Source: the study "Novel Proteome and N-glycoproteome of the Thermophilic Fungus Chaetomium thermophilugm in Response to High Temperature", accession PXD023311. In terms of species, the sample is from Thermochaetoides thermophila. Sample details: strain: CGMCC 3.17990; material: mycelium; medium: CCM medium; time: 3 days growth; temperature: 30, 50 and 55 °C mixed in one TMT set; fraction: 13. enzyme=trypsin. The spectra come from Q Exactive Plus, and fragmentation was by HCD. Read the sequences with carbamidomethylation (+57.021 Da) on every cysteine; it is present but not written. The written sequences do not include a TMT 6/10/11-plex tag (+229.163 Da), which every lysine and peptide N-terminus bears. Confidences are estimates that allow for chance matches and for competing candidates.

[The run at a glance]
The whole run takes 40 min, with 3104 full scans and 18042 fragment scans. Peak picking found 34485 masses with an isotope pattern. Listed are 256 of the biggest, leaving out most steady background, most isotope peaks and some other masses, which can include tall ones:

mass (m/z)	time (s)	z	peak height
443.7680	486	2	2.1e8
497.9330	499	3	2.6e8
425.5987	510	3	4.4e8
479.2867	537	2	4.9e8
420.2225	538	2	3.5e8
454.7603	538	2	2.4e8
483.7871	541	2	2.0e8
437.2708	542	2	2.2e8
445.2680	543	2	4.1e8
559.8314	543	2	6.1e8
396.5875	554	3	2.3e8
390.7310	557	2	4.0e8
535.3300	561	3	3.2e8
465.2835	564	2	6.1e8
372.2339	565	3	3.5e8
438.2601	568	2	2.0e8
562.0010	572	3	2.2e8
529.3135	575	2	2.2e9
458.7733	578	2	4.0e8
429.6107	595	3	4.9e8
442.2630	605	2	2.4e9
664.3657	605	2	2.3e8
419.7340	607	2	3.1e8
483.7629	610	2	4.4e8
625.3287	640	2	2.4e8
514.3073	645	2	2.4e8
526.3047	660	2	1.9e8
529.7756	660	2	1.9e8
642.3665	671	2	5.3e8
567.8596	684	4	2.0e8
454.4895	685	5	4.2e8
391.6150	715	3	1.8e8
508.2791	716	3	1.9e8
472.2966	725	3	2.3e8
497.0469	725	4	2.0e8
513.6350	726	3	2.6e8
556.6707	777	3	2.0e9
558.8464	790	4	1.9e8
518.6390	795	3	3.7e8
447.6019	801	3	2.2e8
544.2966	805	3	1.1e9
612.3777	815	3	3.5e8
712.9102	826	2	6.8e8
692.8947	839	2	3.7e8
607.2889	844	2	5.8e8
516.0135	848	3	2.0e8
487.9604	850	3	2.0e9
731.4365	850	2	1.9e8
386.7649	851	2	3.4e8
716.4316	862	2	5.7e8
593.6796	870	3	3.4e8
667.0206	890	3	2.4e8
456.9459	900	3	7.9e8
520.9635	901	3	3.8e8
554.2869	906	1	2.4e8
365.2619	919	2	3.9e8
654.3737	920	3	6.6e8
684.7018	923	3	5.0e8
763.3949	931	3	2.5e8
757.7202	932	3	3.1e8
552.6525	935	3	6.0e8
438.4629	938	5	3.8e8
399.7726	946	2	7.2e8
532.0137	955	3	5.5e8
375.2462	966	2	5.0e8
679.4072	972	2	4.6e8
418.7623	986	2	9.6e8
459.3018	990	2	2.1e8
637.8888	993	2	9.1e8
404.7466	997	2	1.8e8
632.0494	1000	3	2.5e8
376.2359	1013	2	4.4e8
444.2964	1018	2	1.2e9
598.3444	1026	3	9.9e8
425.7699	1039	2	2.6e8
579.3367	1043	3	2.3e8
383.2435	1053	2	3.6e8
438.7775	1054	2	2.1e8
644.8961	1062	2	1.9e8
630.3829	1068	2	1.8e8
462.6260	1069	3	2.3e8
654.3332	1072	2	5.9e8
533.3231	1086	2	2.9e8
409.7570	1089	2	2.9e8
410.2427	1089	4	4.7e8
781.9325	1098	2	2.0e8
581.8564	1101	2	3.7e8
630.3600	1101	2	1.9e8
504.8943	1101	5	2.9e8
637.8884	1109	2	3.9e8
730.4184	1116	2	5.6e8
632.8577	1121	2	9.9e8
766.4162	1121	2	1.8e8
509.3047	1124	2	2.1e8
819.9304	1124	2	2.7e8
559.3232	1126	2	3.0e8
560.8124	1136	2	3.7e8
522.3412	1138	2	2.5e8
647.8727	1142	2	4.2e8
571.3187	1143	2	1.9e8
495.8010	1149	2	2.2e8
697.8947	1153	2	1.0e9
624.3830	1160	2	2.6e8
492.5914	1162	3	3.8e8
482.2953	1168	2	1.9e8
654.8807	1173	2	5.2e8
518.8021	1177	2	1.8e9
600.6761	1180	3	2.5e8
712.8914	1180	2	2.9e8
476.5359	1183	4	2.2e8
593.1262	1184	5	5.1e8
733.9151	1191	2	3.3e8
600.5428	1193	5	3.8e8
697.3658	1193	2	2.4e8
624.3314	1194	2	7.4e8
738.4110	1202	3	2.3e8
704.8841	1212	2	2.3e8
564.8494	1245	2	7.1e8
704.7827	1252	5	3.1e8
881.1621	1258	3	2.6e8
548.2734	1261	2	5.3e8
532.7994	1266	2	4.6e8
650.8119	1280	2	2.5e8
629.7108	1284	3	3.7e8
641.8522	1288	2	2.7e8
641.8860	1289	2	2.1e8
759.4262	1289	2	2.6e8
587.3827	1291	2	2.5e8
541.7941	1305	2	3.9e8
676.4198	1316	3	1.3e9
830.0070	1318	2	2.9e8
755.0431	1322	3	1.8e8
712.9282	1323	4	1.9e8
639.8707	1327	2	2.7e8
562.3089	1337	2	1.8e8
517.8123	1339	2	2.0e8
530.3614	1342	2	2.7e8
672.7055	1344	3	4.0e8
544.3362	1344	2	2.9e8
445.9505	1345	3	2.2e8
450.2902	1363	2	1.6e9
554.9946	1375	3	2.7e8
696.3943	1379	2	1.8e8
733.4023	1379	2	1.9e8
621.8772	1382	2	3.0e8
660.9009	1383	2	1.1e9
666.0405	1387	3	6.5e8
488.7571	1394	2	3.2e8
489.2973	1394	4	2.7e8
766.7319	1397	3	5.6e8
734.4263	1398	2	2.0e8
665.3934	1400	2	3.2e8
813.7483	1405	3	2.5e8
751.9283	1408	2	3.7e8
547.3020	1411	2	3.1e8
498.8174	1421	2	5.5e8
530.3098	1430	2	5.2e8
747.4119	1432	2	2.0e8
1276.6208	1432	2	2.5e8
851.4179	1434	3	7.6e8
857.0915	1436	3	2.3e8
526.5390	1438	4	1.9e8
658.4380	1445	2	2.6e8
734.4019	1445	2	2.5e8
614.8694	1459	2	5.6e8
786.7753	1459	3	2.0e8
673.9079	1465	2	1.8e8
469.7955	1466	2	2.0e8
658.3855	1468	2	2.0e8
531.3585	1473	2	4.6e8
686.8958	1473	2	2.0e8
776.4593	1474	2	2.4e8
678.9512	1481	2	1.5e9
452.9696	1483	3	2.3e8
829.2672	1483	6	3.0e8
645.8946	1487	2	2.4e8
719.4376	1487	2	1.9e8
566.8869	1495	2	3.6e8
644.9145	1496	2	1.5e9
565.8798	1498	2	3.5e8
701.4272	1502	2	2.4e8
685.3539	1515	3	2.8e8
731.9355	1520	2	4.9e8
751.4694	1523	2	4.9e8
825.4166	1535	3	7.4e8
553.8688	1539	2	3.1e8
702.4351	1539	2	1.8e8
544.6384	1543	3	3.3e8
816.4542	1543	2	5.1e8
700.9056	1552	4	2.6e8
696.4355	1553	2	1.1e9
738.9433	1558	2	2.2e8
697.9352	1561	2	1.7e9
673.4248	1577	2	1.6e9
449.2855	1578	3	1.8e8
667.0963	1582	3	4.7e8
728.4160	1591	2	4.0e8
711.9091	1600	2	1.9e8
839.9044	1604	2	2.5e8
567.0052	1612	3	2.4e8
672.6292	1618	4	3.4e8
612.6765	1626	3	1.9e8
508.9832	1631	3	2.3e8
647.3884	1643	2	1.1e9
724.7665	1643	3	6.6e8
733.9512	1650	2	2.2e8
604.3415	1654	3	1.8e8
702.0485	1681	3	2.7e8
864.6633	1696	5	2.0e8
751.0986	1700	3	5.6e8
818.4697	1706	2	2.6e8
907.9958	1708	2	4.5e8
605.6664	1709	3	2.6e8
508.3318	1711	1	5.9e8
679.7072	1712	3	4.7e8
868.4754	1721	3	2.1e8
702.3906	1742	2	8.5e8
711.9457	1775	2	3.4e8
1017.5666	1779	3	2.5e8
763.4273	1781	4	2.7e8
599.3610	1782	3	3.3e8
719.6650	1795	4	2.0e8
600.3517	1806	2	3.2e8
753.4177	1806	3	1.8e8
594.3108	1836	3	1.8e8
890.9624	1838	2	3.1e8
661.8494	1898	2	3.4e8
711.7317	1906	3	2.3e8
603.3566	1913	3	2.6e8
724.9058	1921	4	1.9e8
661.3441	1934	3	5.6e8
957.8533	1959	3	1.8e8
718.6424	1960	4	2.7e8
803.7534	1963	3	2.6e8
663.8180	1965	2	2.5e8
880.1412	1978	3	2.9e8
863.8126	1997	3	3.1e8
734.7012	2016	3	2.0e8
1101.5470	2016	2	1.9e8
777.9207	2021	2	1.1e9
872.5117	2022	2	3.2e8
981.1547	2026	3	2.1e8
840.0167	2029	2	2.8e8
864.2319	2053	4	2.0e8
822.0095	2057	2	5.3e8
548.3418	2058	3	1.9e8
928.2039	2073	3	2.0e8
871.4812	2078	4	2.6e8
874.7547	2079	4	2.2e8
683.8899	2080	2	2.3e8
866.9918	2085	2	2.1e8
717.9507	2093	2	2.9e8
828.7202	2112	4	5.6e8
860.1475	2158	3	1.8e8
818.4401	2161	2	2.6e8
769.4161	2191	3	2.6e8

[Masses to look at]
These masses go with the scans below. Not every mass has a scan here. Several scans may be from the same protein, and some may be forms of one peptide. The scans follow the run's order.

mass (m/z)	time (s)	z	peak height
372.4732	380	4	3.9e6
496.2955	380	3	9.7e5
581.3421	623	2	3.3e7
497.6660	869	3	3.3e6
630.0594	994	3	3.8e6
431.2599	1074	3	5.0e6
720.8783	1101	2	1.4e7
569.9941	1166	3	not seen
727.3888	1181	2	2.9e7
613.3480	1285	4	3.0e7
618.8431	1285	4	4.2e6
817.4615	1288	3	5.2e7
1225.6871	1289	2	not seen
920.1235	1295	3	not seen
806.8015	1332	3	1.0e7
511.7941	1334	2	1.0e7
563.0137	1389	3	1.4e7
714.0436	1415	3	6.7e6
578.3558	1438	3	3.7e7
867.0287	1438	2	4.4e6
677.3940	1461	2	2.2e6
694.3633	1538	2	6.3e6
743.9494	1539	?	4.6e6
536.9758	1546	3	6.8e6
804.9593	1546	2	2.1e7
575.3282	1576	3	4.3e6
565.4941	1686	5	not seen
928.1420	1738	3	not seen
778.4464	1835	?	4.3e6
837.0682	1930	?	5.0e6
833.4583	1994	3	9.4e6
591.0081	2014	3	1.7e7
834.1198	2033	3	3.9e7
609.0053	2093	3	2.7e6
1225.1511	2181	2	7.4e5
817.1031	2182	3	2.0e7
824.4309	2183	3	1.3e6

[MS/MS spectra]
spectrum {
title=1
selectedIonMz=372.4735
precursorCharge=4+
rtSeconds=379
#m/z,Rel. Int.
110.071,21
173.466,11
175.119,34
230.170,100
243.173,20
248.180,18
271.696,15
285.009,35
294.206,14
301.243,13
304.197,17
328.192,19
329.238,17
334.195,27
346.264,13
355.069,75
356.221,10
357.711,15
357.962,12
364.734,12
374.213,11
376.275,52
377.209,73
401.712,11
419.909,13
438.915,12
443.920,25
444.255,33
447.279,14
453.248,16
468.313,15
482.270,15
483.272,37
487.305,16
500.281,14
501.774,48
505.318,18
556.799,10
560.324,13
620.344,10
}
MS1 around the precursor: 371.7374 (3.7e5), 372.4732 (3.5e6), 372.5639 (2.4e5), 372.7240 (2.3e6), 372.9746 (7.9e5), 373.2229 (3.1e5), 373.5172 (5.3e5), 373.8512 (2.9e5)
Top hit: VRPERDEK (0.99)
From: Spermatogenesis-associated protein 20-like TRX domain-containing protein (CTHT_0010970, G0S0R5, Chaetomium thermophilum)
Labelled peaks: 230.170: tag ion; 243.173: b2++; 301.243: a1+; 328.192: b6+++; 329.238: b1+; 356.221: b4++; 376.275: y1+; 453.248: y5++; 468.313: b2-NH3+; 483.272: b6-NH3++; 487.305: y2-H2O+; 501.774: y6++; 505.318: y2+; 620.344: y3+

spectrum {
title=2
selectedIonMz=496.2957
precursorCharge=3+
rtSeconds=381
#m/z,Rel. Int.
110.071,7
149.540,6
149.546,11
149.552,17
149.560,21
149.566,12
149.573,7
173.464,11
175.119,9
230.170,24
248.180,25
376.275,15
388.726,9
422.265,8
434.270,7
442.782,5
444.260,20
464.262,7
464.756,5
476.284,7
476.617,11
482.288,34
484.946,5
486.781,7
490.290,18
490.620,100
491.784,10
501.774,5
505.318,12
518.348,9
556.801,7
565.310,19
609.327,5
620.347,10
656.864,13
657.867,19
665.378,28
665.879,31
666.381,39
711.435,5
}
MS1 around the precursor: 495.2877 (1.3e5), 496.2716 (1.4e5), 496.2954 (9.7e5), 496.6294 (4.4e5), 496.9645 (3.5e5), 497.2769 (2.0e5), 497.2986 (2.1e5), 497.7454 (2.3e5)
The same neutral mass as scan 1, in a different charge state and at about the same time. Shared peaks include scan 1's y1+, y2+, y3+ and y6++.
Top hit: VRPERDEK (0.98)
From: Spermatogenesis-associated protein 20-like TRX domain-containing protein (CTHT_0010970, G0S0R5, Chaetomium thermophilum)
Labelled peaks: 230.170: tag ion; 376.275: y1+; 388.726: y4++; 434.270: b5++; 490.290: parent-H2O+++; 490.620: parent-NH3+++; 491.784: b6++; 501.774: y6++; 505.318: y2+; 620.347: y3+; 711.435: b4+

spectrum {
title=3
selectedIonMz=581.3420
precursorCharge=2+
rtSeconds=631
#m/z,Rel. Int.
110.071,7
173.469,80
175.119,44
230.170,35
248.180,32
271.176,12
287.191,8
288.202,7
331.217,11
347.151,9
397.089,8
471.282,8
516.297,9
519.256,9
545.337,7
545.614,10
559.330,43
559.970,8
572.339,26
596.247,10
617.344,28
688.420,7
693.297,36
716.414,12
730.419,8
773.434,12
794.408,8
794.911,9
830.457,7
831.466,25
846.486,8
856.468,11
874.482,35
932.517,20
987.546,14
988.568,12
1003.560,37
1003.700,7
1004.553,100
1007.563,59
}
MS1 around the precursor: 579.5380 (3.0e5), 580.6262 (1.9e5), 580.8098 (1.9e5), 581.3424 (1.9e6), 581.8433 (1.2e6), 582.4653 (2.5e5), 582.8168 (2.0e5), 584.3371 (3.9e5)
Top hit: TTGQVGTIR (0.95)
From: Roadblock/LAMTOR2 domain-containing protein (CTHT_0012680, G0S183, Chaetomium thermophilum)
Labelled peaks: 175.119: y1+; 230.170: tag ion; 271.176: y2-NH3+; 288.202: y2+; 331.217: b1+; 545.337: y5+; 572.339: parent-H2O++; 617.344: b4+; 688.420: a5+; 716.414: b5+; 730.419: y7+; 773.434: b6+; 831.466: y8+; 846.486: a7+; 856.468: b7-H2O+; 874.482: b7+

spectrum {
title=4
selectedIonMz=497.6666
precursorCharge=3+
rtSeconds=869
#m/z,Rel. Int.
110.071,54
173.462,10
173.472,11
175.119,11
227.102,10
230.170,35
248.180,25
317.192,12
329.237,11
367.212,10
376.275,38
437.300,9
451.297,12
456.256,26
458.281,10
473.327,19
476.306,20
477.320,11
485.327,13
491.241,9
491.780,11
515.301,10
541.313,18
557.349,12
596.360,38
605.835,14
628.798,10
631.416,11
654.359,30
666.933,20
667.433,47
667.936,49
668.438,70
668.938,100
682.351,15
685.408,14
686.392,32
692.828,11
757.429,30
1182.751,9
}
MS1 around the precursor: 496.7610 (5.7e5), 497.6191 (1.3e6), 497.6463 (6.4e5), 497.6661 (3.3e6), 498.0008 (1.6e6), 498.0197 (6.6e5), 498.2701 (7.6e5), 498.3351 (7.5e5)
Top hit: GKGSLITK (0.90)
From: Lipoyl synthase, mitochondrial (CTHT_0014790, G0S1T9, Chaetomium thermophilum)
Labelled peaks: 230.170: tag ion; 376.275: y1+; 451.297: b5++; 477.320: y2+

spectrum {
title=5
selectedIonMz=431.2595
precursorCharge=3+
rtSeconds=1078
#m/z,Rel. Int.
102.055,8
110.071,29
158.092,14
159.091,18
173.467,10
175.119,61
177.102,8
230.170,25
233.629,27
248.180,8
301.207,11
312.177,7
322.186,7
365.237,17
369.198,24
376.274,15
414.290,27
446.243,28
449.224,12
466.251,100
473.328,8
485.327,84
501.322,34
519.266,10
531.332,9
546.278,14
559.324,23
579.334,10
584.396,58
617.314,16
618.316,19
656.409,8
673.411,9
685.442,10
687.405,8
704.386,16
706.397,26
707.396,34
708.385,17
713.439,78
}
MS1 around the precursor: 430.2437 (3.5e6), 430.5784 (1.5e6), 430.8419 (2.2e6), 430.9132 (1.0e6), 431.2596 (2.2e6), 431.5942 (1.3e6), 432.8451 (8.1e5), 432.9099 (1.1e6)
Top hit: ALAVELPGHR (0.99)
From: Small-subunit processome Utp12 domain-containing protein (CTHT_0003430, G0RZL9, Chaetomium thermophilum)
Labelled peaks: 102.055: Imm-E; 110.071: Imm-H; 158.092: y1-NH3+; 175.119: y1+; 230.170: tag ion; 233.629: y4++; 301.207: b1+; 312.177: y2+; 369.198: y3+; 414.290: b2+; 449.224: y4-NH3+; 466.251: y4+; 485.327: b3+; 579.334: y5+; 584.396: b4+; 685.442: a5+; 713.439: b5+

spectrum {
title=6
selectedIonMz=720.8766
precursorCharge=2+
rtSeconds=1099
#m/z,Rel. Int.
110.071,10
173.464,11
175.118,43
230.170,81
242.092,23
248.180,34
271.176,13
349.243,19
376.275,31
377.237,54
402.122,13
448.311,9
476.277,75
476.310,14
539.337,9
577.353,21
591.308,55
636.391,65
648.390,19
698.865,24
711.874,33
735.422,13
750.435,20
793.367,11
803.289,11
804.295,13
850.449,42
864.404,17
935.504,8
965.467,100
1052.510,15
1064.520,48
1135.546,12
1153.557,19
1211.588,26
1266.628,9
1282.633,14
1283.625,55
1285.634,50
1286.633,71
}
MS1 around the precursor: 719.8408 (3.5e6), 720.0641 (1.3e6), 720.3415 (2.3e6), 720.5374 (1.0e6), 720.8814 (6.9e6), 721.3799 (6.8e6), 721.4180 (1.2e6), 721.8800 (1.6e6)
Top hit: FVTASDDSTLR (0.99)
From: Polyadenylation factor subunit 2 (CTHT_0069460, G0SHB8, Chaetomium thermophilum)
Labelled peaks: 175.118: y1+; 230.170: tag ion; 271.176: y2-NH3+; 349.243: a1+; 377.237: b1+; 448.311: a2+; 476.277: y4+; 476.310: b2+; 577.353: b3+; 591.308: y5+; 648.390: b4+; 711.874: parent-H2O++; 735.422: b5+; 793.367: y7+; 850.449: b6+; 864.404: y8+; 965.467: b7+; 1052.510: b8+; 1064.520: y10+; 1135.546: b9-H2O+; 1153.557: b9+; 1266.628: b10+

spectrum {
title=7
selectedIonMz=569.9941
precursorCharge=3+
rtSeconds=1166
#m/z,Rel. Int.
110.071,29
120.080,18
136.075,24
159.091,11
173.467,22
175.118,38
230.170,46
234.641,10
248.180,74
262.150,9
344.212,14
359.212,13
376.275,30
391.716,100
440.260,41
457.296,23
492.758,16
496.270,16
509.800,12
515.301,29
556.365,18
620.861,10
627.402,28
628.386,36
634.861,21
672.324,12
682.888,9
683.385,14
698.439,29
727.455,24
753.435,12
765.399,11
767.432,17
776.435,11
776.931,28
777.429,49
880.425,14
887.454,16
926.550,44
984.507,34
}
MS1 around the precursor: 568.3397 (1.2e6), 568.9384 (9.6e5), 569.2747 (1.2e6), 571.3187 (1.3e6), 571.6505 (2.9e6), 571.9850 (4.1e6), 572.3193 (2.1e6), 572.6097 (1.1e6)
Top hit: NLVAALDGREPPAR (0.99)
From: FAD/NAD(P)-binding domain-containing protein (CTHT_0049480, G0SBA1, Chaetomium thermophilum)
Labelled peaks: 175.118: y1+; 230.170: tag ion; 344.212: b1+; 391.716: y7++; 440.260: y4+; 457.296: b2+; 556.365: b3+; 627.402: b4+; 634.861: b10++; 682.888: y13++; 683.385: b11++; 698.439: b5+; 765.399: y7-NH3+; 767.432: b13++; 880.425: y8-NH3+; 926.550: b7+

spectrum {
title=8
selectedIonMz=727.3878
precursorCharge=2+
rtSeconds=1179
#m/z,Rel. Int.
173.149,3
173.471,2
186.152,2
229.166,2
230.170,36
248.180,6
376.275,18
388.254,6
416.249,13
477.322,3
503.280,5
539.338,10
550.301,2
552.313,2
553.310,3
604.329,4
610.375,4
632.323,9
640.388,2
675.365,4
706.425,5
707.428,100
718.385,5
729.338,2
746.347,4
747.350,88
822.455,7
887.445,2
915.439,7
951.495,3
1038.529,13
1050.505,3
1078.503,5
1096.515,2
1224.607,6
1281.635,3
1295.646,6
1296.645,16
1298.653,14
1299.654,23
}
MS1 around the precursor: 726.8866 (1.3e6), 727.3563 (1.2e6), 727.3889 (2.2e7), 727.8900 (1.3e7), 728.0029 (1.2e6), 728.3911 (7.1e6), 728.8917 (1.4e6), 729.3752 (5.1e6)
Top hit: WSEDPAYK (0.99)
From: Thioredoxin (CTHT_0037020, G0S7P1, Chaetomium thermophilum)
Labelled peaks: 230.170: tag ion; 376.275: y1+; 388.254: a1+; 416.249: b1+; 503.280: b2+; 539.338: y2+; 604.329: a3+; 610.375: y3+; 632.323: b3+; 707.428: y4+; 718.385: parent-H2O++; 729.338: b4-H2O+; 747.350: b4+; 822.455: y5+; 887.445: a6+; 915.439: b6+; 951.495: y6+; 1038.529: y7+; 1050.505: a7+; 1078.503: b7+

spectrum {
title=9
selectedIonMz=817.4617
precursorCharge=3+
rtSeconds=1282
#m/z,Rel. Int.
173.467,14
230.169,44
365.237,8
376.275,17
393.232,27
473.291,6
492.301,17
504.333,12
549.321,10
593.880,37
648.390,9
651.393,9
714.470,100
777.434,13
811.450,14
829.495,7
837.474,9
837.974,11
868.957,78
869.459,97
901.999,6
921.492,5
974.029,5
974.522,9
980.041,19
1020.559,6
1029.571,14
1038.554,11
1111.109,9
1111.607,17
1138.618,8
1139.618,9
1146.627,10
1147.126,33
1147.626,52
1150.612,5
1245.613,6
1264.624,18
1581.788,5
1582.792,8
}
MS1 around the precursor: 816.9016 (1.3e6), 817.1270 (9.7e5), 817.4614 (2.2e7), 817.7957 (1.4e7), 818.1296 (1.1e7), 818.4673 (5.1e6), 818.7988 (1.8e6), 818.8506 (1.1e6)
Top hit: YVGVESGVEDKDPLQK (0.99)
From: cAMP-dependent protein kinase regulatory subunit (CTHT_0052350, G0SDM9, Chaetomium thermophilum)
Labelled peaks: 230.169: tag ion; 365.237: a1+; 376.275: y1+; 393.232: b1+; 473.291: int DK; 492.301: b2+; 504.333: y2+; 549.321: b3+; 593.880: y6++; 648.390: b4+; 651.393: y7++; 714.470: y4+; 777.434: b5+; 811.450: b11++; 829.495: y5+; 837.474: y11++; 837.974: y11++ 13C; 868.957: b12++; 869.459: b12++ 13C; 901.999: y12++; 921.492: b7+; 974.029: b14++; 980.041: y14++; 1020.559: b8+; 1029.571: y15++; 1264.624: b10+

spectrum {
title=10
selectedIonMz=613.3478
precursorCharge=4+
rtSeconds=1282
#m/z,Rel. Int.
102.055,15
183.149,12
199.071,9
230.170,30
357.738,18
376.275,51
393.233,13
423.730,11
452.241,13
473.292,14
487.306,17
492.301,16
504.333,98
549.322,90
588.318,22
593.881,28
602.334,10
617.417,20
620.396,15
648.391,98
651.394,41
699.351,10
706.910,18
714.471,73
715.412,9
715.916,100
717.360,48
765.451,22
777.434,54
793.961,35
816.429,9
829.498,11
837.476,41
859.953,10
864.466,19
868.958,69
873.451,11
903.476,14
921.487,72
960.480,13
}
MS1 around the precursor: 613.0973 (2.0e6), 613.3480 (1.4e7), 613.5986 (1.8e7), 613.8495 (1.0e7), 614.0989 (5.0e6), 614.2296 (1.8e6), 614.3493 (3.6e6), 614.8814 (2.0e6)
Same neutral mass as scan 9, in a different charge state and at about the same time. Recurring here: that scan's b12++, y1+, y2+, y4+, y5+, y6++, y7++ and y11++.
Top hit: YVGVESGVEDKDPLQK (0.99)
From: cAMP-dependent protein kinase regulatory subunit (CTHT_0052350, G0SDM9, Chaetomium thermophilum)
Labelled peaks: 102.055: Imm-E; 230.170: tag ion; 357.738: y4++; 376.275: y1+; 393.233: b1+; 473.292: int DK; 487.306: y2-NH3+; 492.301: b2+; 504.333: y2+; 549.322: b3+; 588.318: int DKD; 593.881: y6++; 602.334: int EDK; 617.417: y3+; 620.396: a4+; 648.391: b4+; 651.394: y7++; 706.910: y8-H2O++; 714.471: y4+; 715.916: y8++; 717.360: int EDKD; 765.451: y9++; 777.434: b5+; 793.961: y10++; 829.498: y5+; 837.476: y11++; 859.953: b12-H2O++; 864.466: b6+; 868.958: b12++; 903.476: b7-H2O+; 921.487: b7+

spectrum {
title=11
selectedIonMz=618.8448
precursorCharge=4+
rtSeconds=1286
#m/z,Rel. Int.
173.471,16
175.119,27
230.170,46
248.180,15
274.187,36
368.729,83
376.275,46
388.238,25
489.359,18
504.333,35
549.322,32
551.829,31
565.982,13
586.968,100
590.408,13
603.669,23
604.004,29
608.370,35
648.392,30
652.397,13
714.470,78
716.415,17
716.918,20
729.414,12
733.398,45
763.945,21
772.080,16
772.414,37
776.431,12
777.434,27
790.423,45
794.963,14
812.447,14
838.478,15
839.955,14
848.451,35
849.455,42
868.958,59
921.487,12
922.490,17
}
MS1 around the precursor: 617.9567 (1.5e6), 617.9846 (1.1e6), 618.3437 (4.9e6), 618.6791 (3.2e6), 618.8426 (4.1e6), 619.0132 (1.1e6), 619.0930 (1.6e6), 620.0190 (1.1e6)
Top hit: YVGVESGVEDKDPLQK, carrying a sodium ion in place of a proton (+21.982 Da) at an undetermined site (0.40)
From: cAMP-dependent protein kinase regulatory subunit (CTHT_0052350, G0SDM9, Chaetomium thermophilum), if the peptide is right
Labelled peaks: 230.170: tag ion; 376.275: y1+; 504.333: y2+; 549.322: b3+; 565.982: y11+++; 648.392: b4+; 714.470: y4+; 777.434: b5+; 839.955: y11-NH3++; 921.487: b7+

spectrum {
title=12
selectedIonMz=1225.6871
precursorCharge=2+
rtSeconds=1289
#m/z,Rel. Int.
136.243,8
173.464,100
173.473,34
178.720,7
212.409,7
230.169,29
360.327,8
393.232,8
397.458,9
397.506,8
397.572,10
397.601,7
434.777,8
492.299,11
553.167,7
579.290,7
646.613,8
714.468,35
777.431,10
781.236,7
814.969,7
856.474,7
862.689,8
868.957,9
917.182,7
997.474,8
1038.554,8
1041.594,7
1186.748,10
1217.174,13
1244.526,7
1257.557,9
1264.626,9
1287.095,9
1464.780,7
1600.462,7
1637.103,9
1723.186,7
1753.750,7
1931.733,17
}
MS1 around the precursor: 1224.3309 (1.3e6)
The same neutral mass as scan 10, in a different charge state and at about the same time. Shared peaks include that scan's b1+, b2+, b5+, b12++ and y4+.
Top hit: YVGVESGVEDKDPLQK (0.90)
From: cAMP-dependent protein kinase regulatory subunit (CTHT_0052350, G0SDM9, Chaetomium thermophilum)
Labelled peaks: 230.169: tag ion; 393.232: b1+; 492.299: b2+; 714.468: y4+; 777.431: b5+; 868.957: b12++; 1186.748: y6+; 1217.174: parent-NH3++; 1264.626: b10+

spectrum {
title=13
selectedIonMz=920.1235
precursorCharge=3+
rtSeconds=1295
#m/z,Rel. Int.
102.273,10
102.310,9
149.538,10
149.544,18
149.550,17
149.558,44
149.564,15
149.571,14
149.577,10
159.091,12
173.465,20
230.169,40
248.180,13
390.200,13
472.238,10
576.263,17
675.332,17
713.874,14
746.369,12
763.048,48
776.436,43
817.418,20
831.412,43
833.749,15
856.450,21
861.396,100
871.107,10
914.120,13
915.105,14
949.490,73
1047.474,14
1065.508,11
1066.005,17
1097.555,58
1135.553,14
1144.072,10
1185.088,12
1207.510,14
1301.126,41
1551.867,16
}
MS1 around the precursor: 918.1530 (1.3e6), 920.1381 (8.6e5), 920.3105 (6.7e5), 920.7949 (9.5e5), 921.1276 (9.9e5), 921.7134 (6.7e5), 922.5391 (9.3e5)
Top hit: CGEVADWCPKPGSIRDPNLE (0.99)
From: 3-hydroxyanthranilate 3,4-dioxygenase (BNA1, G0SCC1, Chaetomium thermophilum)
Labelled peaks: 159.091: Imm-W; 230.169: tag ion; 390.200: b1+; 472.238: y4+; 576.263: b3+; 675.332: b4+; 746.369: b5+; 776.436: y12++; 831.412: b10++; 856.450: y7+; 861.396: b6+; 914.120: parent-H2O+++; 949.490: y14++; 1047.474: b7+; 1097.555: y10+; 1135.553: b16-NH3++; 1144.072: b16++; 1185.088: y19++; 1207.510: b8+; 1551.867: y12+

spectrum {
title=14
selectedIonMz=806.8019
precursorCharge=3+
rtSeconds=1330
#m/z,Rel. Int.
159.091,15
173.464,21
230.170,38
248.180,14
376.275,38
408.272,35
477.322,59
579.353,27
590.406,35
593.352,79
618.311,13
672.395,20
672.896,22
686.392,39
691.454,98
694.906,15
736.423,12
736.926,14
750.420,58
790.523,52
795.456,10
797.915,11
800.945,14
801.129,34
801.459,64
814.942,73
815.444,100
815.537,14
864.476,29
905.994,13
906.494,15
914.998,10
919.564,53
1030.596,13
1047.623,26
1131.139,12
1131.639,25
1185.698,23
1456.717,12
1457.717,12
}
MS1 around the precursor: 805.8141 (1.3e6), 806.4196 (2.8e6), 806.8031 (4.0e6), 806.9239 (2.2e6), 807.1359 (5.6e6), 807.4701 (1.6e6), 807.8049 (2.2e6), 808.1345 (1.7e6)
Top hit: IKDANGQWQEVTLTK (0.99)
From: 3-ketoacyl-CoA thiolase-like protein (CTHT_0064710, G0SG18, Chaetomium thermophilum)
Labelled peaks: 159.091: Imm-W; 230.170: tag ion; 376.275: y1+; 408.272: b3++; 477.322: y2+; 590.406: y3+; 593.352: b7++; 686.392: b8++; 691.454: y4+; 750.420: b9++; 790.523: y5+; 801.129: parent-NH3+++; 801.459: parent-NH3+++ 13C; 814.942: b10++; 815.444: b10++ 13C; 815.537: b3+; 864.476: b11++; 905.994: b12-H2O++; 906.494: b12-NH3++; 914.998: b12++; 919.564: y6+; 1030.596: y7-NH3+; 1047.623: y7+; 1185.698: b7+

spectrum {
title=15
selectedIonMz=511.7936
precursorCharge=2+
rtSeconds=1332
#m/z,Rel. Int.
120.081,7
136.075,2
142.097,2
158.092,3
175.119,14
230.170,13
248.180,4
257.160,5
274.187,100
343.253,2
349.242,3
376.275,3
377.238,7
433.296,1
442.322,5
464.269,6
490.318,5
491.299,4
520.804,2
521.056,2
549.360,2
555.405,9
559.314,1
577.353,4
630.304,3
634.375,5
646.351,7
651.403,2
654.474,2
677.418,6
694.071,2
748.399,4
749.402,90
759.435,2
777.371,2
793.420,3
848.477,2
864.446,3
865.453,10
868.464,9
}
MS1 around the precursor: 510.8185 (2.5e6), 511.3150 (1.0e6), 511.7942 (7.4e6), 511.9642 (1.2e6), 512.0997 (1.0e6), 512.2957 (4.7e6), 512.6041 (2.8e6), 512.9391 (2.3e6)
Top hit: FSLGDVR (0.99)
From: Methyltransferase domain-containing protein (CTHT_0046870, G0S9R5, Chaetomium thermophilum)
Labelled peaks: 120.081: Imm-F; 158.092: y1-NH3+; 175.119: y1+; 230.170: tag ion; 257.160: y2-NH3+; 274.187: y2+; 349.242: a1+; 377.238: b1+; 464.269: b2+; 549.360: a3+; 559.314: y5+; 577.353: b3+; 634.375: b4+; 646.351: y6+; 749.402: b5+; 848.477: b6+

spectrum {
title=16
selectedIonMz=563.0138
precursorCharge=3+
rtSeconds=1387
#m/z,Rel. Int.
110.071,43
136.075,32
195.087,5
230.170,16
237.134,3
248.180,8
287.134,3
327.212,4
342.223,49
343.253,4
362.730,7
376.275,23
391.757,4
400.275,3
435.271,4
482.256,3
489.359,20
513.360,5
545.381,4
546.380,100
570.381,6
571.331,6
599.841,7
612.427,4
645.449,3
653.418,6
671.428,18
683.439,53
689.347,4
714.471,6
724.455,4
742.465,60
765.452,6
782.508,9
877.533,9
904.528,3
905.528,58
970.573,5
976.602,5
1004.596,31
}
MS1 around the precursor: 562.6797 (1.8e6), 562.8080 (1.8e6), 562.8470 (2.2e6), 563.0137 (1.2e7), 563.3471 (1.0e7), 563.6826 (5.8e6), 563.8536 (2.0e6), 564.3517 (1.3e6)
Top hit: LGLGTAYVHGLK (0.99)
From: Dolichol-phosphate mannosyltransferase subunit 1 (CTHT_0030470, G0S3S5, Chaetomium thermophilum)
Labelled peaks: 110.071: Imm-H; 136.075: Imm-Y; 195.087: int HG; 230.170: tag ion; 237.134: int VH; 342.223: y4++; 343.253: b1+; 376.275: y1+; 391.757: y5++; 400.275: b2+; 489.359: y2+; 513.360: b3+; 546.380: y3+; 570.381: b4+; 571.331: b9++; 599.841: b10++; 653.418: b5-H2O+; 671.428: b5+; 683.439: y4+; 714.471: a6+; 724.455: b6-H2O+; 742.465: b6+; 782.508: y5+; 877.533: a7+; 905.528: b7+; 976.602: a8+; 1004.596: b8+

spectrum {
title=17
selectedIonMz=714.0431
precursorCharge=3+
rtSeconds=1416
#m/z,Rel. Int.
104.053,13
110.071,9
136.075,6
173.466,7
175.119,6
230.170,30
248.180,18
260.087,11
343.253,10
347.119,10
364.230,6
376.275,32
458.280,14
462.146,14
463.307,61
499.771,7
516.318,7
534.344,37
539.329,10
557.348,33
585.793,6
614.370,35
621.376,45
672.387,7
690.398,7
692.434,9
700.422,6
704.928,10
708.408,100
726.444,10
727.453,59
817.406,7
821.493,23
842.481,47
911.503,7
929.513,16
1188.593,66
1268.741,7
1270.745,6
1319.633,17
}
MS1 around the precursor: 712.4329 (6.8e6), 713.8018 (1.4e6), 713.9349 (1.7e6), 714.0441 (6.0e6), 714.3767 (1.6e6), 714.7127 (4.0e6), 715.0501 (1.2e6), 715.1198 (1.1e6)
Top hit: EVVGIDSSGDMLSSASK (0.99)
From: Methyltransferase domain-containing protein (CTHT_0046870, G0S9R5, Chaetomium thermophilum)
Labelled peaks: 104.053: Imm-M; 230.170: tag ion; 260.087: int SGD; 347.119: int DSSG; 376.275: y1+; 458.280: b2+; 463.307: y2+; 534.344: y3+; 557.348: b3+; 614.370: b4+; 621.376: y4+; 690.398: y5-H2O+; 708.408: y5+; 727.453: b5+; 821.493: y6+; 842.481: b6+; 911.503: b7-H2O+; 929.513: b7+; 1188.593: b10+; 1319.633: b11+

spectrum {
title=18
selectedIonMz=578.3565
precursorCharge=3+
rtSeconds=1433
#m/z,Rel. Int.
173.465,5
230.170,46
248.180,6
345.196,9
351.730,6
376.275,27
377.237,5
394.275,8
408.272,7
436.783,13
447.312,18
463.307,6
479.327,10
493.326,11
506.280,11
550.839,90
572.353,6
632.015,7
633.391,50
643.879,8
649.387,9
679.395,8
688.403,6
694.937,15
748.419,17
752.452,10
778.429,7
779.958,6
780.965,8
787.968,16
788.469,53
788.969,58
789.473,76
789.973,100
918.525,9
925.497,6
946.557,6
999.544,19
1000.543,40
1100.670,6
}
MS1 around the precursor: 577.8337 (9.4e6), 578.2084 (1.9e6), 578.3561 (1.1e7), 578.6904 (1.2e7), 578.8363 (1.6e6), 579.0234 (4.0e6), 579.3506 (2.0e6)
Top hit: DKLGLDWAK (0.99)
From: 3-ketoacyl-CoA thiolase-like protein (CTHT_0064710, G0SG18, Chaetomium thermophilum)
Labelled peaks: 230.170: tag ion; 345.196: b1+; 351.730: b2++; 376.275: y1+; 408.272: b3++; 436.783: b4++; 447.312: y2+; 493.326: b5++; 550.839: b6++; 572.353: parent-H2O+++; 633.391: y3+; 643.879: b7++; 679.395: b8++; 694.937: y8++; 748.419: y4+; 918.525: y6+; 1100.670: b6+

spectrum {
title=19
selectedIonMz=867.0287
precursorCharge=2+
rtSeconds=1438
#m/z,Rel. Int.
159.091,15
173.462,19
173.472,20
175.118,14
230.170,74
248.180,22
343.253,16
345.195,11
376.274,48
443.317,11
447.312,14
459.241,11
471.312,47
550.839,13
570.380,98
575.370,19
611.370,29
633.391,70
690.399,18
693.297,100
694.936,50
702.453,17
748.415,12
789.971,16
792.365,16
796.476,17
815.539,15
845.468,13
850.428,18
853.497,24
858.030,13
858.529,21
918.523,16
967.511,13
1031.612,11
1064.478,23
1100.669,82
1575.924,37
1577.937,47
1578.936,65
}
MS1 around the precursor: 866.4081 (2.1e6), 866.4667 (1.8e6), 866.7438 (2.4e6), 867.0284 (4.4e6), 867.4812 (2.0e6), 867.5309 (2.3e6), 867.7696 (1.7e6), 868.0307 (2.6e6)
Same neutral mass as scan 18, in a different charge state and at about the same time. Recurring here: scan 18's b6+, b6++, y1+, y2+, y3+, y4+, y6+ and y8++.
Top hit: DKLGLDWAK (0.99)
From: 3-ketoacyl-CoA thiolase-like protein (CTHT_0064710, G0SG18, Chaetomium thermophilum)
Labelled peaks: 159.091: Imm-W; 230.170: tag ion; 345.195: b1+; 376.274: y1+; 447.312: y2+; 550.839: b6++; 633.391: y3+; 694.936: y8++; 702.453: b2+; 748.415: y4+; 815.539: b3+; 858.030: parent-H2O++; 858.529: parent-H2O++ 13C; 918.523: y6+; 1031.612: y7+; 1100.669: b6+

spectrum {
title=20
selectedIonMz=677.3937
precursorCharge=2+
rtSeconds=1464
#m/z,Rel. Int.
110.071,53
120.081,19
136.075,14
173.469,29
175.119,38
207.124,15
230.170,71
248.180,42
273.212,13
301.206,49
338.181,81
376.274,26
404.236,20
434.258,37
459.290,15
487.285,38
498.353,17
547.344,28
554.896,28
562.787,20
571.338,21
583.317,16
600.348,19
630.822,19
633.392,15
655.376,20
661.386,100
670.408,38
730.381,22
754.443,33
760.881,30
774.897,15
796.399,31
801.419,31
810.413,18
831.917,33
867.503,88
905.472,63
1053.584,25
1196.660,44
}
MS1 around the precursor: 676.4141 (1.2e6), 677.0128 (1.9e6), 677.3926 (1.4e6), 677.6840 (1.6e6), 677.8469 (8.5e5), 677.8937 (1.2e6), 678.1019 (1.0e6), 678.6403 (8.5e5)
Top hit: AWPAVPQSLR (0.99)
From: Putative FAD binding protein (CTHT_0047620, G0SAS8, Chaetomium thermophilum)
Labelled peaks: 175.119: y1+; 230.170: tag ion; 273.212: a1+; 301.206: b1+; 434.258: y8++; 459.290: a2+; 487.285: b2+; 583.317: y5-NH3+; 600.348: y5+; 655.376: b4+; 754.443: b5+; 867.503: y8+; 1053.584: y9+

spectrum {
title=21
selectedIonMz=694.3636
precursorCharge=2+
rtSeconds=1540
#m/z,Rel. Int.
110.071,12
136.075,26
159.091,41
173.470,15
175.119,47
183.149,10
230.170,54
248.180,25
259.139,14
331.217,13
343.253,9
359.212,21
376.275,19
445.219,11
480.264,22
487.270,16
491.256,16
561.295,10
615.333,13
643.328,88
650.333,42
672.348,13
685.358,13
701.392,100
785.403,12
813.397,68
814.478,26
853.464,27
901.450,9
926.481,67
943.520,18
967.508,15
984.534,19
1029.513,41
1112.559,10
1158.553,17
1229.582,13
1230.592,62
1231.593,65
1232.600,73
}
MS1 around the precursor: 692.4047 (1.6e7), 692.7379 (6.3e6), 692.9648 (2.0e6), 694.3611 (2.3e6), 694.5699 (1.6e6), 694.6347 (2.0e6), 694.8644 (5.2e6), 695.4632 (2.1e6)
Top hit: EGAYYLWTR (0.99)
From: Spermatogenesis-associated protein 20-like TRX domain-containing protein (CTHT_0010970, G0S0R5, Chaetomium thermophilum)
Labelled peaks: 136.075: Imm-Y; 159.091: Imm-W; 175.119: y1+; 230.170: tag ion; 259.139: y2-NH3+; 331.217: a1+; 359.212: b1+; 445.219: y3-NH3+; 487.270: b3+; 650.333: b4+; 685.358: parent-H2O++; 785.403: a5+; 813.397: b5+; 901.450: y6+; 926.481: b6+; 1029.513: y8+; 1112.559: b7+

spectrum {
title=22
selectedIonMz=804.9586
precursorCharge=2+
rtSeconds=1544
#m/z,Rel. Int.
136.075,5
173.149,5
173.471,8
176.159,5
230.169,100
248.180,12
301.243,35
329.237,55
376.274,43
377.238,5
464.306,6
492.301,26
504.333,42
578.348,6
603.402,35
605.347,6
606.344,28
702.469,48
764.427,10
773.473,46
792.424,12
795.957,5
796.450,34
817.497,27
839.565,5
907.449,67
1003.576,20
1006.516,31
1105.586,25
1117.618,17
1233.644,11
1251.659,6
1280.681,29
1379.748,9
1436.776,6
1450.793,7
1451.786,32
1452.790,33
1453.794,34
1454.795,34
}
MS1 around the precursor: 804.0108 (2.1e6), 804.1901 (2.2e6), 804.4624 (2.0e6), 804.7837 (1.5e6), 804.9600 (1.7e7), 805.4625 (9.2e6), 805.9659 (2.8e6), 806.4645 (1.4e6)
Top hit: VYNWDVVQK (0.99)
From: Prefoldin subunit 3 (CTHT_0016360, G0S287, Chaetomium thermophilum)
Labelled peaks: 136.075: Imm-Y; 230.169: tag ion; 301.243: a1+; 329.237: b1+; 376.274: y1+; 464.306: a2+; 492.301: b2+; 504.333: y2+; 578.348: a3+; 603.402: y3+; 606.344: b3+; 702.469: y4+; 764.427: a4+; 792.424: b4+; 795.957: parent-H2O++; 796.450: parent-NH3++; 817.497: y5+; 907.449: b5+; 1003.576: y6+; 1006.516: b6+; 1105.586: b7+; 1117.618: y7+; 1233.644: b8+; 1280.681: y8+

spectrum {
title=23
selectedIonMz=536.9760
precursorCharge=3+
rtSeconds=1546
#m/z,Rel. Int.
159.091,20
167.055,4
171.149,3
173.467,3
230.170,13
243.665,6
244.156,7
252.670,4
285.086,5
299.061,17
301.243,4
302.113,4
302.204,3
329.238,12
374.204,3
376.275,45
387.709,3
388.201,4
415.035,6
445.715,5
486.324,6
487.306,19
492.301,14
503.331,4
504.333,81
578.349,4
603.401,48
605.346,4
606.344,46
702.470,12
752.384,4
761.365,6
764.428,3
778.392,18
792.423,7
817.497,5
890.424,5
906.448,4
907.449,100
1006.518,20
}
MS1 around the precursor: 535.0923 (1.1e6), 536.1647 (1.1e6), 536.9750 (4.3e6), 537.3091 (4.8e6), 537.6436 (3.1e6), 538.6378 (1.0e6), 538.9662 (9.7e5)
The same neutral mass as scan 22, at another charge and at about the same time. The peaks in common include that scan's b4+, b5+, b6+, y1+, y2+, y3+, y4+ and y5+.
Top hit: VYNWDVVQK (0.99)
From: Prefoldin subunit 3 (CTHT_0016360, G0S287, Chaetomium thermophilum)
Labelled peaks: 159.091: Imm-W; 230.170: tag ion; 244.156: y2-NH3++; 252.670: y2++; 301.243: a1+; 302.113: int WD; 302.204: y3++; 329.238: b1+; 376.275: y1+; 486.324: y2-H2O+; 487.306: y2-NH3+; 492.301: b2+; 504.333: y2+; 578.349: a3+; 603.401: y3+; 606.344: b3+; 702.470: y4+; 764.428: a4+; 792.423: b4+; 817.497: y5+; 890.424: b5-NH3+; 907.449: b5+; 1006.518: b6+

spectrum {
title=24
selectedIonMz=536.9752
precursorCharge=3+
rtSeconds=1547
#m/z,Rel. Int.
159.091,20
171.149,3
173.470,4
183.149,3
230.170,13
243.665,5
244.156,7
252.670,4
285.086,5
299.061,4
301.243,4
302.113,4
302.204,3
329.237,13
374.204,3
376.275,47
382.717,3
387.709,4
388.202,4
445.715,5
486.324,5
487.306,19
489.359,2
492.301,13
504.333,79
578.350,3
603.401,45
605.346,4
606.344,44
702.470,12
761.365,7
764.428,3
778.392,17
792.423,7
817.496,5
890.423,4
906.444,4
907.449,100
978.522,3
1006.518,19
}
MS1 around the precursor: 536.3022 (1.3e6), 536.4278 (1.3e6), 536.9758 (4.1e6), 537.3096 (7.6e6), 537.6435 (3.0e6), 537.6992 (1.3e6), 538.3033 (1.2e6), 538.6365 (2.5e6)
Same neutral mass as scan 22, in a different charge state and at about the same time. The peaks in common include that scan's b4+, b5+, b6+, y1+, y2+, y3+, y4+ and y5+.
Top hit: VYNWDVVQK (0.99)
From: Prefoldin subunit 3 (CTHT_0016360, G0S287, Chaetomium thermophilum)
Labelled peaks: 159.091: Imm-W; 230.170: tag ion; 244.156: y2-NH3++; 252.670: y2++; 301.243: a1+; 302.113: int WD; 302.204: y3++; 329.237: b1+; 376.275: y1+; 486.324: y2-H2O+; 487.306: y2-NH3+; 492.301: b2+; 504.333: y2+; 578.350: a3+; 603.401: y3+; 606.344: b3+; 702.470: y4+; 764.428: a4+; 792.423: b4+; 817.496: y5+; 890.423: b5-NH3+; 907.449: b5+; 978.522: a6+; 1006.518: b6+

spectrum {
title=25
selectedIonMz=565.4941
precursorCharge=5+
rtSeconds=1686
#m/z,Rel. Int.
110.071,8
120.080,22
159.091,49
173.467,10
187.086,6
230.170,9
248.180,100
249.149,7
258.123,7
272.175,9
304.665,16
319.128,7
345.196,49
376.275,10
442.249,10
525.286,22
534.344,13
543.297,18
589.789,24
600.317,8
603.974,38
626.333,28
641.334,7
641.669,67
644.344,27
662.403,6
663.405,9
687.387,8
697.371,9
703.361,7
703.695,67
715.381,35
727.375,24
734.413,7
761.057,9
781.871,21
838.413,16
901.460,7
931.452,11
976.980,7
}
Top hit: no peptide assigned

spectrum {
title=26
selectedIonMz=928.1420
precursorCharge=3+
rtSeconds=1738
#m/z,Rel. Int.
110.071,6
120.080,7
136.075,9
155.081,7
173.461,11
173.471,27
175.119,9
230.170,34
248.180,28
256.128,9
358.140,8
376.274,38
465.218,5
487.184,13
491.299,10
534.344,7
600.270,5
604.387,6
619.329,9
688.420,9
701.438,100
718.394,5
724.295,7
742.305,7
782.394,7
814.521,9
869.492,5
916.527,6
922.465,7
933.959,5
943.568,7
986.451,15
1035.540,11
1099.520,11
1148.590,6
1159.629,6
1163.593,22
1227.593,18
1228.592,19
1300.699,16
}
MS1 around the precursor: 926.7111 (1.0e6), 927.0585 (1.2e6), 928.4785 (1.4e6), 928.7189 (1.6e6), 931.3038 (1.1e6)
Top hit: M(+15.99)LEYM(+15.99)GLQPGTPMEEIPIDK (0.99)
From: 3-isopropylmalate dehydratase (CTHT_0030240, G0S3Q4, Chaetomium thermophilum)
Labelled peaks: 136.075: Imm-Y; 155.081: int PG; 230.170: tag ion; 256.128: int PGT; 358.140: int PME; 376.274: y1+; 487.184: int PMEE; 491.299: y2+; 600.270: int PMEEI; 604.387: y3+; 619.329: b3+; 701.438: y4+; 718.394: b4-CH4SO+; 782.394: b4+; 814.521: y5+; 922.465: parent-NH3+++; 943.568: y6+; 986.451: b6+; 1035.540: b7-CH4SO+; 1163.593: b8-CH4SO+; 1227.593: b8+; 1228.592: b8+ 13C; 1300.699: y9+

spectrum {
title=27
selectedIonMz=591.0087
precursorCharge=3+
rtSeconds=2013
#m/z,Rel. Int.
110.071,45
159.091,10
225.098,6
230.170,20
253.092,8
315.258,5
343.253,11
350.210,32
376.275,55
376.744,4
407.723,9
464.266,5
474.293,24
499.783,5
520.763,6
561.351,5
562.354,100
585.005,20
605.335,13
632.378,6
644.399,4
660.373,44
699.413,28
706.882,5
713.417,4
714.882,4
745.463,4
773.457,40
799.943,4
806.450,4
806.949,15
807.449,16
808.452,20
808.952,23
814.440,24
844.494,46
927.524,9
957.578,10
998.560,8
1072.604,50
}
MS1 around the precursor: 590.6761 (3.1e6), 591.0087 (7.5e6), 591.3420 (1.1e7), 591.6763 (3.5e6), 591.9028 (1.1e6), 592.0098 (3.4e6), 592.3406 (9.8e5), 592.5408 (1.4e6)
Top hit: IMWLALDHWK (0.99)
From: FAD/NAD(P)-binding domain-containing protein (CTHT_0049480, G0SBA1, Chaetomium thermophilum)
Labelled peaks: 110.071: Imm-H; 159.091: Imm-W; 225.098: int DH-CO; 230.170: tag ion; 253.092: int DH; 315.258: a1+; 343.253: b1+; 350.210: y3++; 376.275: y1+; 407.723: y4++; 464.266: y5++; 474.293: b2+; 499.783: y6++; 562.354: y2+; 585.005: parent-H2O+++; 605.335: b8++; 632.378: a3+; 660.373: b3+; 699.413: y3+; 714.882: y9++; 745.463: a4+; 773.457: b4+; 814.440: y4+; 844.494: b5+; 927.524: y5+; 957.578: b6+; 998.560: y6+; 1072.604: b7+

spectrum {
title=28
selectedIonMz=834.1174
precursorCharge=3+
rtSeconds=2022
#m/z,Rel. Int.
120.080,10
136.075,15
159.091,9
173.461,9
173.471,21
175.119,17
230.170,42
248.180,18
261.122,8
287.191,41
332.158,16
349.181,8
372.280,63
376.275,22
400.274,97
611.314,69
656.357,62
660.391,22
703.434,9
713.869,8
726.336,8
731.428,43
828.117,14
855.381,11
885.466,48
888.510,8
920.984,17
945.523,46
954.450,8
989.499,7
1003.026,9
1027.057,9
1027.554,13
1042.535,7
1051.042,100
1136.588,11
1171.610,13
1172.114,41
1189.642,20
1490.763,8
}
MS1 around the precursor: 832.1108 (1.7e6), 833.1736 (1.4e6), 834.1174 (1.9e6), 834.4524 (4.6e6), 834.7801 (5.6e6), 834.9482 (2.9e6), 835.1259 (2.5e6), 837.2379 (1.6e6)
Top hit: GIPYAPFVDKVEDYVSSR (0.99)
From: Prefoldin subunit 3 (CTHT_0016360, G0S287, Chaetomium thermophilum)
Labelled peaks: 120.080: Imm-F; 136.075: Imm-Y; 175.119: y1+; 230.170: tag ion; 261.122: int PY; 287.191: b1+; 332.158: y3-NH3+; 349.181: y3+; 372.280: a2+; 400.274: b2+; 611.314: y5+; 656.357: y9++; 660.391: b4+; 703.434: a5+; 713.869: y10++; 726.336: y6+; 731.428: b5+; 828.117: parent-H2O+++; 855.381: y7+; 885.466: y13++; 920.984: y14++; 945.523: b13++; 954.450: y8+; 1027.057: b14++; 1027.554: b14++ 13C; 1042.535: y16-NH3++; 1051.042: y16++; 1189.642: b9+

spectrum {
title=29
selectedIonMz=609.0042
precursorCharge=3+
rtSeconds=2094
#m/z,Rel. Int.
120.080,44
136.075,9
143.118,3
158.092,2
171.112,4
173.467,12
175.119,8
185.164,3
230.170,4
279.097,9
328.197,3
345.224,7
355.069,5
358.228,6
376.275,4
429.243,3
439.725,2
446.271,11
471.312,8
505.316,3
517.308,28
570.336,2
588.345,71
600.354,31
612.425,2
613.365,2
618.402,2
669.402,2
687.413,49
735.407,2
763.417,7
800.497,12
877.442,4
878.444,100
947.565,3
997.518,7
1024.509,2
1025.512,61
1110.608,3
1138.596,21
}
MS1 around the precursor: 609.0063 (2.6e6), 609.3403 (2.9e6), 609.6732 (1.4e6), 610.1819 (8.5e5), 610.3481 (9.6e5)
Top hit: QLEYDFLVAATGLR (0.99)
From: Putative FAD binding protein (CTHT_0047620, G0SAS8, Chaetomium thermophilum)
Labelled peaks: 120.080: Imm-F; 136.075: Imm-Y; 143.118: int VA-CO; 158.092: y1-NH3+; 171.112: int VA; 175.119: y1+; 230.170: tag ion; 279.097: int YD; 328.197: y3-NH3+; 345.224: y3+; 358.228: b1+; 429.243: y4-NH3+; 446.271: y4+; 471.312: b2+; 517.308: y5+; 570.336: y6-H2O+; 588.345: y6+; 600.354: b3+; 669.402: y7-H2O+; 687.413: y7+; 763.417: b4+; 800.497: y8+; 878.444: b5+; 947.565: y9+; 997.518: a6+; 1025.512: b6+; 1110.608: a7+; 1138.596: b7+

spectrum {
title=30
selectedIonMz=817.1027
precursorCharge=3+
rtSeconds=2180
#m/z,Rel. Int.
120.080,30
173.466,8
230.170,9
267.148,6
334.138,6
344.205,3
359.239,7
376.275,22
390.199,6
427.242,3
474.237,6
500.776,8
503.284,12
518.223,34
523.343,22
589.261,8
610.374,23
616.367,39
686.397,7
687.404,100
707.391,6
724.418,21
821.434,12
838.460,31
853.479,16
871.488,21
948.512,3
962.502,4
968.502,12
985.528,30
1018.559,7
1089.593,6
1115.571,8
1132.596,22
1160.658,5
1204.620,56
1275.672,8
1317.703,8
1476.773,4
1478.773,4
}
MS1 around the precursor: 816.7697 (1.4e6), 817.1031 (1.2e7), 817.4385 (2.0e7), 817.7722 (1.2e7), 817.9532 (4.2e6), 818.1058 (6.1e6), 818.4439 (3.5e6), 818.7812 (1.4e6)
Top hit: CIIAPSFADIFFNNSFK (0.99)
From: 3-isopropylmalate dehydratase (CTHT_0030240, G0S3Q4, Chaetomium thermophilum)
Labelled peaks: 120.080: Imm-F; 230.170: tag ion; 334.138: int FAD; 376.275: y1+; 390.199: b1+; 503.284: b2+; 518.223: int PSFAD; 523.343: y2+; 610.374: y3+; 616.367: b3+; 687.404: b4+; 707.391: y4-NH3+; 724.418: y4+; 821.434: y5-NH3+; 838.460: y5+; 853.479: b6-H2O+; 871.488: b6+; 968.502: y6-NH3+; 985.528: y6+; 1018.559: b7+; 1089.593: b8+; 1115.571: y7-NH3+; 1132.596: y7+; 1204.620: b9+; 1317.703: b10+

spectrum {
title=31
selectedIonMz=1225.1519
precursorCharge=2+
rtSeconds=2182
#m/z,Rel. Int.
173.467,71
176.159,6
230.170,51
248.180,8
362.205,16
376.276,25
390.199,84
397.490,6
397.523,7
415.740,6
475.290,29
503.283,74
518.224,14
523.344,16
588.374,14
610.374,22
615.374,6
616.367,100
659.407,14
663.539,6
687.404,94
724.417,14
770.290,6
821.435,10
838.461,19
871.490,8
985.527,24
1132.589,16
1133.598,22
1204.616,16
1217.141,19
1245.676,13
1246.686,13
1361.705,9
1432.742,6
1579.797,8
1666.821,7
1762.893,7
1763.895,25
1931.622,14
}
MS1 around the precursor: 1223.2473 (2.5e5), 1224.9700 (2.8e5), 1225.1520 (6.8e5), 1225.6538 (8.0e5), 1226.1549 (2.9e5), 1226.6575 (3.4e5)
The same neutral mass as scan 30, in a different charge state and at about the same time. Shared peaks include that scan's b9+, y1+, y2+, y3+, y4+, y5+, y6+ and y7+.
Top hit: CIIAPSFADIFFNNSFK (0.99)
From: 3-isopropylmalate dehydratase (CTHT_0030240, G0S3Q4, Chaetomium thermophilum)
Labelled peaks: 230.170: tag ion; 362.205: a1+; 376.276: y1+; 390.199: b1+; 475.290: a2+; 503.283: b2+; 518.224: int PSFAD; 523.344: y2+; 588.374: a3+; 610.374: y3+; 616.367: b3+; 659.407: a4+; 687.404: b4+; 724.417: y4+; 821.435: y5-NH3+; 838.461: y5+; 871.490: b6+; 985.527: y6+; 1132.589: y7+; 1133.598: y7+ 13C; 1204.616: b9+; 1245.676: y8+; 1246.686: y8+ 13C; 1762.893: y13+

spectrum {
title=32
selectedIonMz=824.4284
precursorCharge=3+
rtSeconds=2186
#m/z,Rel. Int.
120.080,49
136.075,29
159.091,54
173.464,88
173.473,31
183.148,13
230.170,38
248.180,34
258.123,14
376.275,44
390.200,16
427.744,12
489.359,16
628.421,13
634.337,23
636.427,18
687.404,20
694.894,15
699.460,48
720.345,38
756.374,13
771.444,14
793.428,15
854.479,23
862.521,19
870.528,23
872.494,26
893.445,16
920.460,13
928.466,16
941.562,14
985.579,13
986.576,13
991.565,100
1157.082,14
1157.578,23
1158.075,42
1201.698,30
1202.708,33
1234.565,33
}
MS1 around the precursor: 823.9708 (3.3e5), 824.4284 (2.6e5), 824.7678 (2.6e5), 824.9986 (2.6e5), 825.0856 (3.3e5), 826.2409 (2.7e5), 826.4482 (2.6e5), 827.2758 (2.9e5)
Top hit: CIIAPSFADIFFNNSFK with a sodium ion in place of a proton (+21.982 Da) (unlocalised) (0.30)
From: 3-isopropylmalate dehydratase (CTHT_0030240, G0S3Q4, Chaetomium thermophilum), if the peptide is right
Labelled peaks: 120.080: Imm-F; 230.170: tag ion; 376.275: y1+; 390.200: b1+; 687.404: b4+; 928.466: y14++

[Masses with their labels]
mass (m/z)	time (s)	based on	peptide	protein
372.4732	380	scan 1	VRPERDEK	Spermatogenesis-associated protein 20-like TRX domain-containing protein (G0S0R5)
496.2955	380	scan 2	VRPERDEK	Spermatogenesis-associated protein 20-like TRX domain-containing protein (G0S0R5)
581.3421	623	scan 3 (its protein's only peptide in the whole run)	TTGQVGTIR	Roadblock/LAMTOR2 domain-containing protein (G0S183) (rests on one peptide)
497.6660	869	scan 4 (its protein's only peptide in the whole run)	GKGSLITK	Lipoyl synthase, mitochondrial (G0S1T9) (rests on one peptide)
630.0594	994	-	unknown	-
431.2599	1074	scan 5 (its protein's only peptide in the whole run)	ALAVELPGHR	Small-subunit processome Utp12 domain-containing protein (G0RZL9) (rests on one peptide)
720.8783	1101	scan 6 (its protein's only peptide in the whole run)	FVTASDDSTLR	Polyadenylation factor subunit 2 (G0SHB8) (rests on one peptide)
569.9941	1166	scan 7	NLVAALDGREPPAR	FAD/NAD(P)-binding domain-containing protein (G0SBA1)
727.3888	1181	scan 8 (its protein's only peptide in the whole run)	WSEDPAYK	Thioredoxin (G0S7P1) (rests on one peptide)
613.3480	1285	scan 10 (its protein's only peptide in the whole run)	YVGVESGVEDKDPLQK	cAMP-dependent protein kinase regulatory subunit (G0SDM9) (rests on one peptide)
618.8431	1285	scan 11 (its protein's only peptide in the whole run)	YVGVESGVEDKDPLQK and a sodium ion in place of a proton (+21.982 Da), position not fixed by the fragments (only a guess)	cAMP-dependent protein kinase regulatory subunit (G0SDM9), if the peptide is right (rests on one peptide)
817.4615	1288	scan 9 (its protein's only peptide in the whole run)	YVGVESGVEDKDPLQK	cAMP-dependent protein kinase regulatory subunit (G0SDM9) (rests on one peptide)
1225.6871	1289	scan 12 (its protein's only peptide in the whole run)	YVGVESGVEDKDPLQK	cAMP-dependent protein kinase regulatory subunit (G0SDM9) (rests on one peptide)
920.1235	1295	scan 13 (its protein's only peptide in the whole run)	CGEVADWCPKPGSIRDPNLE	BNA1 (rests on one peptide)
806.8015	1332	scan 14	IKDANGQWQEVTLTK	3-ketoacyl-CoA thiolase-like protein (G0SG18)
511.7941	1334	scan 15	FSLGDVR	Methyltransferase domain-containing protein (G0S9R5)
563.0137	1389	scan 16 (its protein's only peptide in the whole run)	LGLGTAYVHGLK	Dolichol-phosphate mannosyltransferase subunit 1 (G0S3S5) (rests on one peptide)
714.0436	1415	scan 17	EVVGIDSSGDMLSSASK	Methyltransferase domain-containing protein (G0S9R5)
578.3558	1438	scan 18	DKLGLDWAK	3-ketoacyl-CoA thiolase-like protein (G0SG18)
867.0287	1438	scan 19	DKLGLDWAK	3-ketoacyl-CoA thiolase-like protein (G0SG18)
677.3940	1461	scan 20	AWPAVPQSLR	Putative FAD binding protein (G0SAS8)
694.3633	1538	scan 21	EGAYYLWTR	Spermatogenesis-associated protein 20-like TRX domain-containing protein (G0S0R5)
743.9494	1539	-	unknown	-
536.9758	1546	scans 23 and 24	VYNWDVVQK	Prefoldin subunit 3 (G0S287)
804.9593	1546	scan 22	VYNWDVVQK	Prefoldin subunit 3 (G0S287)
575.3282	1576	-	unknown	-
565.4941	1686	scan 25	unknown	-
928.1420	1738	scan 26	M(+15.99)LEYM(+15.99)GLQPGTPMEEIPIDK	3-isopropylmalate dehydratase (G0S3Q4)
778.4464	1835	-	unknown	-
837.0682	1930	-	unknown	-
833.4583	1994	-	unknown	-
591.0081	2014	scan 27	IMWLALDHWK	FAD/NAD(P)-binding domain-containing protein (G0SBA1)
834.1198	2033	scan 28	GIPYAPFVDKVEDYVSSR	Prefoldin subunit 3 (G0S287)
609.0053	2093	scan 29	QLEYDFLVAATGLR	Putative FAD binding protein (G0SAS8)
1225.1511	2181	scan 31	CIIAPSFADIFFNNSFK	3-isopropylmalate dehydratase (G0S3Q4)
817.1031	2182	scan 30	CIIAPSFADIFFNNSFK	3-isopropylmalate dehydratase (G0S3Q4)
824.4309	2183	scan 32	CIIAPSFADIFFNNSFK plus a sodium ion in place of a proton (+21.982 Da), site not determined (only a guess)	3-isopropylmalate dehydratase (G0S3Q4), if the peptide is right

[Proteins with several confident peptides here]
- Scans 1, 2 and 21: 2 peptides of Spermatogenesis-associated protein 20-like TRX domain-containing protein (CTHT_0010970, G0S0R5, Chaetomium thermophilum). These scans cover residues 418-426 and 516-523 of its 785 residues.
- Scans 7 and 27: 2 peptides of FAD/NAD(P)-binding domain-containing protein (CTHT_0049480, G0SBA1, Chaetomium thermophilum). These scans cover residues 212-221 and 365-378 of its 455 residues.
- Scans 14, 18 and 19: 2 peptides of 3-ketoacyl-CoA thiolase-like protein (CTHT_0064710, G0SG18, Chaetomium thermophilum). These scans cover residues 222-236 and 350-358 of its 415 residues.
- Scans 15 and 17: 2 peptides of Methyltransferase domain-containing protein (CTHT_0046870, G0S9R5, Chaetomium thermophilum). These scans cover residues 74-90 and 107-113 of its 237 residues.
- Scans 20 and 29: 2 peptides of Putative FAD binding protein (CTHT_0047620, G0SAS8, Chaetomium thermophilum). These scans cover residues 149-162 and 164-173 of its 440 residues.
- Scans 22, 23, 24 and 28: 2 peptides of Prefoldin subunit 3 (CTHT_0016360, G0S287, Chaetomium thermophilum). These scans cover residues 20-37 and 173-181 of its 196 residues.
- Scans 26, 30 and 31: 2 peptides of 3-isopropylmalate dehydratase (CTHT_0030240, G0S3Q4, Chaetomium thermophilum). These scans cover residues 335-354 and 642-658 of its 783 residues. Scan 32 may belong here too.